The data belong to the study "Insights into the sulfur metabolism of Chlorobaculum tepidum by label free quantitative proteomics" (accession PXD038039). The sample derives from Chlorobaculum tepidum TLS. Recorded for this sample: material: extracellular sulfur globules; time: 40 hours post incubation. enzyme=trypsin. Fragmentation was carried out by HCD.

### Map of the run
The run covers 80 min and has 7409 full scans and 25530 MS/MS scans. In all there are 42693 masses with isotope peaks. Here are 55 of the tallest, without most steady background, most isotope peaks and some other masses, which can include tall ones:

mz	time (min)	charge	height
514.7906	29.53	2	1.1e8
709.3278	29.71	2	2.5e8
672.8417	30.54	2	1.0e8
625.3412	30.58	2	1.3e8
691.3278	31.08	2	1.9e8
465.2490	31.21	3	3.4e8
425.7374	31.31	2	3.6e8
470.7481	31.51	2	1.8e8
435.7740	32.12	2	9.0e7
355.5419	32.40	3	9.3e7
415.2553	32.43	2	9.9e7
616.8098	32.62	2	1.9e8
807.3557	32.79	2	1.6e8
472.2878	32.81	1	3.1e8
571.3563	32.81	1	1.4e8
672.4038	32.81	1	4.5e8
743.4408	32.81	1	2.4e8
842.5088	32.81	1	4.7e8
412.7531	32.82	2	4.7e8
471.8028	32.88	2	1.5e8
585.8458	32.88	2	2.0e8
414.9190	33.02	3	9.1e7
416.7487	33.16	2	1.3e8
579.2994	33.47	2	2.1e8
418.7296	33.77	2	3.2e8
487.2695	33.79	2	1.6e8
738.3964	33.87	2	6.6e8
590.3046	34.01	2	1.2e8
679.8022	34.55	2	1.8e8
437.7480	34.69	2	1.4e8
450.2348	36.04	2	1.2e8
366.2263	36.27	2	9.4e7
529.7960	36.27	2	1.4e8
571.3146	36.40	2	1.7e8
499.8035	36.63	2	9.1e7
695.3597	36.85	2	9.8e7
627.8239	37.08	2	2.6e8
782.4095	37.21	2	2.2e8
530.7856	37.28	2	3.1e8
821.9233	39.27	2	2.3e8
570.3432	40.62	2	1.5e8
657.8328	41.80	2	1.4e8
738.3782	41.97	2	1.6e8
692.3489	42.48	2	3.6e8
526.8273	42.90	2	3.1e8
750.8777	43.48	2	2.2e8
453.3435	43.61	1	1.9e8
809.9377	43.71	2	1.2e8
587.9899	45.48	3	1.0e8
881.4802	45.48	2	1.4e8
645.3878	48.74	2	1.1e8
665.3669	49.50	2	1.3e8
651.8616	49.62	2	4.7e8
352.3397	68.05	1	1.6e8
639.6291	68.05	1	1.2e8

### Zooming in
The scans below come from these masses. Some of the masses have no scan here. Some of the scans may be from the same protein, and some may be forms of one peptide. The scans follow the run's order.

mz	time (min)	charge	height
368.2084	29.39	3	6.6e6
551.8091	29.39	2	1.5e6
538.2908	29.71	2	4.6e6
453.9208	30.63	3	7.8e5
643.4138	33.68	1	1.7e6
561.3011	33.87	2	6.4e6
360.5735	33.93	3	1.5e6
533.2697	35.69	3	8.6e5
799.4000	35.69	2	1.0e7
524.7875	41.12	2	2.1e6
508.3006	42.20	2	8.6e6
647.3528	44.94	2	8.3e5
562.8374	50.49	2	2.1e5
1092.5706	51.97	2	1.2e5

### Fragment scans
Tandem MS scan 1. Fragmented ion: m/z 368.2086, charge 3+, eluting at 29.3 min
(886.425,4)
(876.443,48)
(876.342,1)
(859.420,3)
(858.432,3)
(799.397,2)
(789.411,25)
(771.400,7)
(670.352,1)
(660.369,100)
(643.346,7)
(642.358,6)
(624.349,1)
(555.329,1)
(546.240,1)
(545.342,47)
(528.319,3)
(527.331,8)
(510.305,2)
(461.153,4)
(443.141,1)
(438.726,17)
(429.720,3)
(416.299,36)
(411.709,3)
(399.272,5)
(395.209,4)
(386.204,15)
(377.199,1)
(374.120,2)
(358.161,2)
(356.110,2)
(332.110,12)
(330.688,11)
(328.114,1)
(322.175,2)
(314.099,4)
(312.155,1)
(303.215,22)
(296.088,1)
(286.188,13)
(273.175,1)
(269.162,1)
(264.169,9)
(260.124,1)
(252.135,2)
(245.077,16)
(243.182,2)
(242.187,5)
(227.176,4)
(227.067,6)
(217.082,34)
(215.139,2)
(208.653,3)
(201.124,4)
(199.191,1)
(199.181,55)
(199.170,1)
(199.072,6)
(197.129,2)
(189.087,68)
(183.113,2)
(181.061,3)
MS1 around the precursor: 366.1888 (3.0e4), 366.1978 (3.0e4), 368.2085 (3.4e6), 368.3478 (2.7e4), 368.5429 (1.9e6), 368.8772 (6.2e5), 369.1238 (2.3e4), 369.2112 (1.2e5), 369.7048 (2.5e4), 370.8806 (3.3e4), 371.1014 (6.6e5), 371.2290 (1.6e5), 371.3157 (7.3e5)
Potential peptides: {"LISEDELKR": 0.99}
From: Ribosome-recycling factor (frr, Q8KC49)
Peaks accounted for: 660.37 [y5+], 189.09 [internal SE-CO], 199.18 [a2+], 876.44 [y7+], 545.34 [y4+], 416.30 [y3+], 217.08 [internal SE], 789.41 [y6+], 303.22 [y2+], 438.73 [y7++], 245.08 [internal ED], 386.20 [y6-H2O++], 286.19 [y2-NH3+], 332.11 [internal SED], 330.69 [y5++], 264.17 [y4-H2O++], 527.33 [y4-H2O+], 643.35 [y5-NH3+], 771.40 [y6-H2O+], 199.07 [internal SE-H2O], 227.07 [internal ED-H2O], 642.36 [y5-H2O+], 399.27 [y3-NH3+], 242.19 [internal LK], 461.15 [internal SEDE], 395.21 [y6++], 227.18 [b2+], 201.12 [internal IS], 314.10 [internal SED-H2O], 528.32 [y4-NH3+], 429.72 [y7-H2O++], 208.65 [y3++], 858.43 [y7-H2O+], 859.42 [y7-NH3+], 183.11 [internal IS-H2O], 374.12 [internal EDE], 356.11 [internal EDE-H2O], 358.16 [internal DEL], 322.18 [y5-NH3++], 273.18 [y4++]

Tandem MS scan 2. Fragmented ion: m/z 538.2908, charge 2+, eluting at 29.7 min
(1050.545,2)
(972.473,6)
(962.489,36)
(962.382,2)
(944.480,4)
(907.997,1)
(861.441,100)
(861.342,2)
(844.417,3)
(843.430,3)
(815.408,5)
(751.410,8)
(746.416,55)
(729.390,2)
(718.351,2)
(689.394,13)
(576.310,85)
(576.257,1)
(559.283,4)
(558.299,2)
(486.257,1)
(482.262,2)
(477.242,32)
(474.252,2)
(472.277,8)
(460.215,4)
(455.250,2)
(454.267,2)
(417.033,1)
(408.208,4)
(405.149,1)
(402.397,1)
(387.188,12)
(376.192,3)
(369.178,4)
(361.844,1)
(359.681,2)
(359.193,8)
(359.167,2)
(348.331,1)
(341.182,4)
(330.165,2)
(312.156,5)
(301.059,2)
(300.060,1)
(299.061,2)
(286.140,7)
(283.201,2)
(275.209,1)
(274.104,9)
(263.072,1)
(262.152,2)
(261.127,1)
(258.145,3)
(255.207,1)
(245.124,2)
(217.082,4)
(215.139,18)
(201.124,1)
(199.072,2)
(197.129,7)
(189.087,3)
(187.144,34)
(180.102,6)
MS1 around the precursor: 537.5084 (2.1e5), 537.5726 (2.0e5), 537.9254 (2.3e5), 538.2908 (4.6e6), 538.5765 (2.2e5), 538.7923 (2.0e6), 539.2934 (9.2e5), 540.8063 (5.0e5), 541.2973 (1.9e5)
Potential peptides: {"LTDGIVTNSR": 0.99}
From: Glycosyl transferase (CT0224, Q8KFU7)
Peaks accounted for: 861.44 [y8+], 576.31 [y5+], 746.42 [y7+], 962.49 [y9+], 187.14 [a2+], 477.24 [y4+], 215.14 [b2+], 689.39 [y6+], 387.19 [b4+], 274.10 [internal TDG], 359.19 [a4+], 286.14 [internal DGI], 197.13 [b2-H2O+], 312.16 [b3-H2O+], 217.08 [internal TD], 944.48 [y9-H2O+], 460.22 [y4-NH3+], 369.18 [b4-H2O+], 559.28 [y5-NH3+], 376.19 [y3+], 844.42 [y8-NH3+], 843.43 [y8-H2O+], 189.09 [internal TD-CO], 359.17 [y3-NH3+], 262.15 [y2+], 558.30 [y5-H2O+], 245.12 [y2-NH3+], 199.07 [internal TD-H2O], 482.26 [b5-H2O+], 729.39 [y7-NH3+], 330.17 [b3+], 201.12 [internal VT]

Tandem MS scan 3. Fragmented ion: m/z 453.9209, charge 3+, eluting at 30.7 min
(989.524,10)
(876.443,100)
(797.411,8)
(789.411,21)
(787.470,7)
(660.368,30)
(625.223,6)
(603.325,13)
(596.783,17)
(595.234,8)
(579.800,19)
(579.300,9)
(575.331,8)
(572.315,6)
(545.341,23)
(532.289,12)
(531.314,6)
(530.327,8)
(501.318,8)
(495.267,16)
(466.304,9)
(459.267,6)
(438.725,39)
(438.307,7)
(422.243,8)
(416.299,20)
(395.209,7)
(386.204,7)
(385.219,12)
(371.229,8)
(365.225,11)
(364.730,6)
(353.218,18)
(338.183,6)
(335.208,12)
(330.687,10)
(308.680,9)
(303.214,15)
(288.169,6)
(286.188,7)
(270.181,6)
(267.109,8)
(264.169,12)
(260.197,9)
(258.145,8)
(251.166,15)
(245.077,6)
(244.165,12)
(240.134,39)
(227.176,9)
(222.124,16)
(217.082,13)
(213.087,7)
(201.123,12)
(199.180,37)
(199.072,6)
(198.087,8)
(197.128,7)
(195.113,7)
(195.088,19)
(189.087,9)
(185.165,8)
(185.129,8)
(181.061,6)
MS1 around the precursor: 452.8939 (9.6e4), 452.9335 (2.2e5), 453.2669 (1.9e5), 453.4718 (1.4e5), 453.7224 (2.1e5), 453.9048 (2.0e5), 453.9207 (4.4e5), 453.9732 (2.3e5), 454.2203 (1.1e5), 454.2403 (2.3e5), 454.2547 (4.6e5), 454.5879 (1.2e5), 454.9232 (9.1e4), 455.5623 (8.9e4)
Compared with scan 1, this peptide measures about 257.14 Da heavier. The peaks in common include scan 1's y3+, y4+, y5+, y5++, y6+, y6++, y7+ and y7++.
Potential peptides: {"EKLISEDELKR": 0.99}
From: Ribosome-recycling factor (frr, Q8KC49)
Peaks accounted for: 876.44 [y7+], 240.13 [b2-H2O+], 438.73 [y7++], 199.18 [internal LI-CO], 660.37 [y5+], 545.34 [y4+], 789.41 [y6+], 416.30 [y3+], 353.22 [b3-H2O+], 495.27 [y8++], 303.21 [y2+], 217.08 [internal SE], 264.17 [y4-H2O++], 201.12 [internal IS], 330.69 [y5++], 989.52 [y8+], 227.18 [internal LI], 189.09 [internal SE-CO], 466.30 [b4-H2O+], 371.23 [b3+], 258.15 [b2+], 797.41 [b7-H2O+], 386.20 [y6-H2O++], 395.21 [y6++], 286.19 [y2-NH3+], 199.07 [internal SE-H2O], 245.08 [internal ED]

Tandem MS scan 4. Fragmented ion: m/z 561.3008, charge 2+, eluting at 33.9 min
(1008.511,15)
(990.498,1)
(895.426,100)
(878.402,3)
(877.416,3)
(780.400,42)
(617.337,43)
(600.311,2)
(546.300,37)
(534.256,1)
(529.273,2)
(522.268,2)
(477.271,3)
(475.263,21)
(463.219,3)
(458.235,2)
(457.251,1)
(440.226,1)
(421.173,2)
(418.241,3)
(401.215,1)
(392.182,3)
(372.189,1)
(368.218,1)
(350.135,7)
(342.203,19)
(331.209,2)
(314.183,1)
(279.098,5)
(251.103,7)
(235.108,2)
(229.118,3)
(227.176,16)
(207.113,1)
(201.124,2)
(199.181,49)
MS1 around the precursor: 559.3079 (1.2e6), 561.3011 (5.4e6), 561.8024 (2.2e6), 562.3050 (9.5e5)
Potential peptides: {"LLDYAAGSGVR": 0.99}
From: Glycosyl transferase (CT0224, Q8KFU7)
Peaks accounted for: 895.43 [y9+], 199.18 [a2+], 617.34 [y7+], 780.40 [y8+], 546.30 [y6+], 475.26 [y5+], 342.20 [b3+], 227.18 [b2+], 1008.51 [y10+], 350.14 [internal DYA], 251.10 [internal DY-CO], 279.10 [internal DY], 392.18 [internal LDY], 877.42 [y9-H2O+], 463.22 [internal LDYA], 878.40 [y9-NH3+], 418.24 [y4+], 229.12 [internal LD], 331.21 [y3+], 235.11 [internal YA], 421.17 [internal DYAA], 458.24 [y5-NH3+], 201.12 [internal LD-CO], 529.27 [y6-NH3+], 600.31 [y7-NH3+], 314.18 [y3-NH3+], 207.11 [internal YA-CO], 457.25 [y5-H2O+], 990.50 [y10-H2O+], 401.22 [y4-NH3+]

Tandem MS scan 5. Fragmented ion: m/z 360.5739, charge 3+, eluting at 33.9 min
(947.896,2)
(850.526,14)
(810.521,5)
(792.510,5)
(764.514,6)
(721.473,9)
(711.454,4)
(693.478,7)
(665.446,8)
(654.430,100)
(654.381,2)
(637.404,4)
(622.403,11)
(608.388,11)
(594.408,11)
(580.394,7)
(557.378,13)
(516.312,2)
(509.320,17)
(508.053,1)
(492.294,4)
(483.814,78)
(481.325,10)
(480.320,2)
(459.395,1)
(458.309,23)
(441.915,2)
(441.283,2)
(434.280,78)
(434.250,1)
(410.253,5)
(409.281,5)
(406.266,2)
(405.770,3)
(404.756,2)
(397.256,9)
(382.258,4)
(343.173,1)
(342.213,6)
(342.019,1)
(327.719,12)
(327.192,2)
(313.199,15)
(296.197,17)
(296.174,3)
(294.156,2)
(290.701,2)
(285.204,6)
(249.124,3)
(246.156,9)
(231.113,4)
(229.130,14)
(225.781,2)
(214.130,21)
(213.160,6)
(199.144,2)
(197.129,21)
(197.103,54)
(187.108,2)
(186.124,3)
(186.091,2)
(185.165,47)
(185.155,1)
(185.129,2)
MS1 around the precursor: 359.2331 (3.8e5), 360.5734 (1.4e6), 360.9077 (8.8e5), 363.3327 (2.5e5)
Potential peptides: {"LVGRPVVLAR": 0.99}
From: Glycosyl transferase (CT0224, Q8KFU7)
Peaks accounted for: 654.43 [y6+], 483.81 [y9++], 434.28 [y8++], 185.17 [a2+], 458.31 [y4+], 214.13 [internal GR], 197.13 [internal PV], 296.20 [internal PVV], 313.20 [internal VGR], 850.53 [y8-NH3+], 229.13 [y2-NH3+], 557.38 [y5+], 327.72 [y6++], 594.41 [a6+], 622.40 [b6+], 397.26 [y7-NH3++], 246.16 [y2+], 721.47 [b7+], 693.48 [a7+], 342.21 [y3-NH3+], 213.16 [b2+], 410.25 [internal VGRP], 409.28 [internal PVVL], 637.40 [y6-NH3+], 405.77 [y7++], 441.28 [y4-NH3+], 199.14 [internal VV], 480.32 [internal PVVLA], 185.13 [internal LA]

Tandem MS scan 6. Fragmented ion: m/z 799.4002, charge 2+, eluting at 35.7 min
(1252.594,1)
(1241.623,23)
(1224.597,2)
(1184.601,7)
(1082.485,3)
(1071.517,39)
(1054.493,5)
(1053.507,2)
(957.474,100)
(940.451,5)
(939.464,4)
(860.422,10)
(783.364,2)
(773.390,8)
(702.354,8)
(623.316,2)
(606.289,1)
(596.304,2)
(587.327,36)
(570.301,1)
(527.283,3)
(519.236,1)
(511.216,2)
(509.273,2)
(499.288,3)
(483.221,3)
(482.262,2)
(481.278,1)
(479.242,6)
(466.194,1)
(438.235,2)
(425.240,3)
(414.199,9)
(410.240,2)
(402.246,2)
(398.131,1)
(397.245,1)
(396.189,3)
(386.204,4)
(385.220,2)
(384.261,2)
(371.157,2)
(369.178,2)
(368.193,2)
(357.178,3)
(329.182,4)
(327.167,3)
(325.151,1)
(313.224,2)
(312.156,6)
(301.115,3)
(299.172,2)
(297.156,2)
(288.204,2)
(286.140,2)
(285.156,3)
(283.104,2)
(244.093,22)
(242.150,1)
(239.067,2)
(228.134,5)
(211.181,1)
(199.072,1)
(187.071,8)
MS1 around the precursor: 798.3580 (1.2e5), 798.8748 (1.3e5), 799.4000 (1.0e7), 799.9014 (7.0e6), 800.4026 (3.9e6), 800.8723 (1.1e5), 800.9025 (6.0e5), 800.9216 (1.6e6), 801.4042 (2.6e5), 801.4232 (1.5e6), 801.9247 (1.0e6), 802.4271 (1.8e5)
Potential peptides: {"DAGLGLNPSADGQNIR": 0.99}
From: Ribosome-recycling factor (frr, Q8KC49)
Peaks accounted for: 957.47 [y9+], 1071.52 [y10+], 587.33 [y5+], 1241.62 [y12+], 244.09 [b3+], 860.42 [y8+], 414.20 [b5+], 702.35 [y6+], 187.07 [b2+], 773.39 [y7+], 1184.60 [y11+], 479.24 [y9++], 1054.49 [y10-NH3+], 940.45 [y9-NH3+], 228.13 [internal LN], 939.46 [y9-H2O+], 386.20 [a5+], 329.18 [a4+], 499.29 [a6+], 301.12 [internal DGQ], 396.19 [b5-H2O+], 285.16 [internal GLN], 527.28 [b6+], 357.18 [b4+], 623.32 [b7-H2O+], 509.27 [b6-H2O+], 288.20 [y2+], 1053.51 [y10-H2O+], 402.25 [y3+], 385.22 [y3-NH3+], 371.16 [internal PSAD], 299.17 [internal AGLG], 1224.60 [y12-NH3+], 570.30 [y5-NH3+], 242.15 [internal AGL]

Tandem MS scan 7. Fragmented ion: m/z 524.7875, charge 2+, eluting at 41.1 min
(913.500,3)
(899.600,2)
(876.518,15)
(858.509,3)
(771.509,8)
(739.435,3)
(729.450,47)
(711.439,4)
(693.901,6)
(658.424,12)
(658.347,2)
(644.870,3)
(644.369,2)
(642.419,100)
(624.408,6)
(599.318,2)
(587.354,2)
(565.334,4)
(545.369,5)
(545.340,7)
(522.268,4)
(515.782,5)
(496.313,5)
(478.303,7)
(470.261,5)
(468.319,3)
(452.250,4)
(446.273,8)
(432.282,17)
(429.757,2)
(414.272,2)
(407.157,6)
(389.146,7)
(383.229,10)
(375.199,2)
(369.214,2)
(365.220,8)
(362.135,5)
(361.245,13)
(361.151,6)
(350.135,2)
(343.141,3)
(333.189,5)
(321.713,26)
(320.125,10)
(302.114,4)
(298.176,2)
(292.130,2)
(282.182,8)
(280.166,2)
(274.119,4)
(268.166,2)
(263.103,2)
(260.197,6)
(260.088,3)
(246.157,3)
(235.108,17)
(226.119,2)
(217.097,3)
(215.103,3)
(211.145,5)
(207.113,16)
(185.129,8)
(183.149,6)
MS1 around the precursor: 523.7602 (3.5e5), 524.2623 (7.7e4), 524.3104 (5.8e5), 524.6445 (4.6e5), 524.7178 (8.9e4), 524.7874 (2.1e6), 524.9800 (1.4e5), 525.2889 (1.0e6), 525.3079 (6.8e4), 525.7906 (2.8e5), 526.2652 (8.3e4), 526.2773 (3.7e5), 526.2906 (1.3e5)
Potential peptides: {"GDFSPLATLK": 0.99}
From: Glycosyl transferase (CT0224, Q8KFU7)
Peaks accounted for: 642.42 [y6+], 729.45 [y7+], 321.71 [y6++], 235.11 [internal FS], 432.28 [y4+], 207.11 [internal FS-CO], 876.52 [y8+], 361.25 [y3+], 383.23 [internal PLAT], 320.13 [b3+], 282.18 [internal PLA], 185.13 [internal LA], 389.15 [b4-H2O+], 260.20 [y2+], 183.15 [internal PL-CO], 624.41 [y6-H2O+], 407.16 [b4+], 496.31 [internal PLATL], 211.15 [internal PL], 515.78 [precursor-H2O++], 545.37 [y5+], 711.44 [y7-H2O+], 302.11 [b3-H2O+], 217.10 [internal FS-H2O], 858.51 [y8-H2O+], 298.18 [internal SPL], 263.10 [internal DF], 429.76 [y8-H2O++], 414.27 [y4-H2O+], 280.17 [internal SPL-H2O], 369.21 [internal SPLA], 292.13 [a3+], 350.14 [internal DFS]

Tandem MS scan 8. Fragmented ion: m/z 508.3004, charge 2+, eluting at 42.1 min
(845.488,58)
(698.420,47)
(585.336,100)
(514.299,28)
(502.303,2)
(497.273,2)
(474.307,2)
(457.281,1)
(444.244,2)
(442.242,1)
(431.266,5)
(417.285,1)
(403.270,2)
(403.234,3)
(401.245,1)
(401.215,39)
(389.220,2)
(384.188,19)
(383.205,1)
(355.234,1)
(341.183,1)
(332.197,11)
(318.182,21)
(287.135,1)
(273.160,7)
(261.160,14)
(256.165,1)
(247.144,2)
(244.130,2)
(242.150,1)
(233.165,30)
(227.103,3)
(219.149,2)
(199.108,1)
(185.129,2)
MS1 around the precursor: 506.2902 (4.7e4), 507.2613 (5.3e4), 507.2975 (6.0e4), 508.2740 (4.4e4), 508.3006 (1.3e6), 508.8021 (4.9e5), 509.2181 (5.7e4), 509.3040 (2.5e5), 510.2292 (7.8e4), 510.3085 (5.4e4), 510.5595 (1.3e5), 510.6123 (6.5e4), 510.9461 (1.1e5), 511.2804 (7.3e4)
Potential peptides: {"AVFLAIPER": 0.99}
From: Small ribosomal subunit protein uS4 (rpsD, P59129)
Peaks accounted for: 585.34 [y5+], 845.49 [y7+], 698.42 [y6+], 401.22 [y3+], 233.17 [internal FL-CO], 514.30 [y4+], 318.18 [b3+], 384.19 [y3-NH3+], 261.16 [internal FL], 332.20 [internal FLA], 431.27 [b4+], 227.10 [internal PE], 474.31 [a5+], 497.27 [y4-NH3+], 185.13 [internal LA], 219.15 [internal VF-CO], 502.30 [b5+], 403.27 [a4+], 247.14 [internal VF], 383.21 [y3-H2O+], 287.14 [y2-NH3+], 199.11 [internal PE-CO]

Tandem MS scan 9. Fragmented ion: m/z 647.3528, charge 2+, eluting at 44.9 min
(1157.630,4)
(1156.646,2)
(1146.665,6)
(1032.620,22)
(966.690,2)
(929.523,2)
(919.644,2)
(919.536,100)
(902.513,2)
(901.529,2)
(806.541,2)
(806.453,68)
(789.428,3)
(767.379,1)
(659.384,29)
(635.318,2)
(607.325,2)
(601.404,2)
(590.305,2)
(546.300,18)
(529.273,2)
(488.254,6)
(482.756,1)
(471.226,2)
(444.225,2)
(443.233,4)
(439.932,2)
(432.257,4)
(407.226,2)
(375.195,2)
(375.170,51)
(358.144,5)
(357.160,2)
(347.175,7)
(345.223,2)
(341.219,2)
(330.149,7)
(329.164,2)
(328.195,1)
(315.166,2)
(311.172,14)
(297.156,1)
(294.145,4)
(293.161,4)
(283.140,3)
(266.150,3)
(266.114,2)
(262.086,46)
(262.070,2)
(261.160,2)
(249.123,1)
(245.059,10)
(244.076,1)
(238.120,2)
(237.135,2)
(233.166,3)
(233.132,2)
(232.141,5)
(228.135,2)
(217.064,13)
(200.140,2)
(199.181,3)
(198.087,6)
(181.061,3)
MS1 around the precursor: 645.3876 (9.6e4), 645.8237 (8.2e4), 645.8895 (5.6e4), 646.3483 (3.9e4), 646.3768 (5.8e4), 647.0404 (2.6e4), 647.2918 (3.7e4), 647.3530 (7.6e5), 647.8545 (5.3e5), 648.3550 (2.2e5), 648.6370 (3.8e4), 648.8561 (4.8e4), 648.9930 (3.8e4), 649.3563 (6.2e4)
Potential peptides: {"M(+15.99)NILFINSIGR": 0.99}
From: Glycosyl transferase (CT0224, Q8KFU7)
Peaks accounted for: 919.54 [y8+], 806.45 [y7+], 375.17 [b3+], 262.09 [b2+], 659.38 [y6+], 1032.62 [y9+], 546.30 [y5+], 311.17 [b3-CH4SO+], 245.06 [b2-NH3+], 347.18 [a3+], 198.09 [b2-CH4SO+], 1146.67 [y10+], 488.25 [b4+], 358.14 [b3-NH3+], 232.14 [y2+], 432.26 [y4+], 789.43 [y7-NH3+], 233.17 [internal LF-CO], 901.53 [y8-H2O+], 357.16 [b3-H2O+], 529.27 [y5-NH3+], 471.23 [b4-NH3+], 902.51 [y8-NH3+], 345.22 [y3+], 261.16 [internal LF], 315.17 [internal INS], 635.32 [b5+], 341.22 [internal NIL], 607.33 [a5+], 200.14 [internal NI-CO], 228.14 [internal NI], 297.16 [internal INS-H2O], 244.08 [b2-H2O+], 328.20 [y3-NH3+]

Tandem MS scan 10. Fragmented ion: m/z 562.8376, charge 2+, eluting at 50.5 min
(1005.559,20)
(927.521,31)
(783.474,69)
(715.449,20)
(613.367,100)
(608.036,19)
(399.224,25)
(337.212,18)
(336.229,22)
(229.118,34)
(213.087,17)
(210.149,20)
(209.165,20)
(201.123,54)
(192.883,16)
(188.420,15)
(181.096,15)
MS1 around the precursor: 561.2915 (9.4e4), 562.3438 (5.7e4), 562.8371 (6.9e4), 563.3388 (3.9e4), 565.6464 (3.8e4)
Potential peptides: {"DLLGLPVELR": 0.90}
From: Pyridoxal phosphate biosynthetic protein PdxA (pdxA, Q8KEU1)
Peaks accounted for: 613.37 [y5+], 783.47 [y7+], 201.12 [a2+], 229.12 [b2+], 399.22 [b4+]

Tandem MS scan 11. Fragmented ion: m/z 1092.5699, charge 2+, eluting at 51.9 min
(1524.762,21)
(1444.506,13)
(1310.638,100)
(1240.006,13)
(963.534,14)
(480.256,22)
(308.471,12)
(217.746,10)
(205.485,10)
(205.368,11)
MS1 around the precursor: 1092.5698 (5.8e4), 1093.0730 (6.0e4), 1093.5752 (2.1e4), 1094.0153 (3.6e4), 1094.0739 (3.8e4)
Potential peptides: {"VIYNGLTIPAEVTAFDFASR": 0.60, "other": 0.40}
From: Glycosyl transferase (CT0224, Q8KFU7), if the peptide is right
Peaks accounted for: 1310.64 [y12+], 480.26 [y4+], 1524.76 [y14+]

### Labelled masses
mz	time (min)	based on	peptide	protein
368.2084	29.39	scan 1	LISEDELKR	frr
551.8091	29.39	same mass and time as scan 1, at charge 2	LISEDELKR	frr
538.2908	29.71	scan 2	LTDGIVTNSR	Glycosyl transferase (Q8KFU7)
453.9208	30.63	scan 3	EKLISEDELKR	frr
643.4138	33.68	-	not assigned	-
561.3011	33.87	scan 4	LLDYAAGSGVR	Glycosyl transferase (Q8KFU7)
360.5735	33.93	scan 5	LVGRPVVLAR	Glycosyl transferase (Q8KFU7)
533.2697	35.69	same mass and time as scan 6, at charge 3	DAGLGLNPSADGQNIR	frr
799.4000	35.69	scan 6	DAGLGLNPSADGQNIR	frr
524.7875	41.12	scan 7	GDFSPLATLK	Glycosyl transferase (Q8KFU7)
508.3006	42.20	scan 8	AVFLAIPER	rpsD
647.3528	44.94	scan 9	M(+15.99)NILFINSIGR	Glycosyl transferase (Q8KFU7)
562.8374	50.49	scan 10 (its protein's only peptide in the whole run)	DLLGLPVELR	pdxA (rests on one peptide)
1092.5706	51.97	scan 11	VIYNGLTIPAEVTAFDFASR (uncertain)	Glycosyl transferase (Q8KFU7), if the peptide is right

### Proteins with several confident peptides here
- Scans 1, 3 and 6: 3 peptides of Ribosome-recycling factor (frr, Q8KC49). These scans cover residues 85-100 and 146-156 of its 186 residues.
- Scans 2, 4, 5, 7 and 9: 5 peptides of Glycosyl transferase (CT0224, Q8KFU7). These scans cover residues 1-11, 45-55, 63-72, 102-111 and 130-139 of its 370 residues. Scan 11 may belong here too.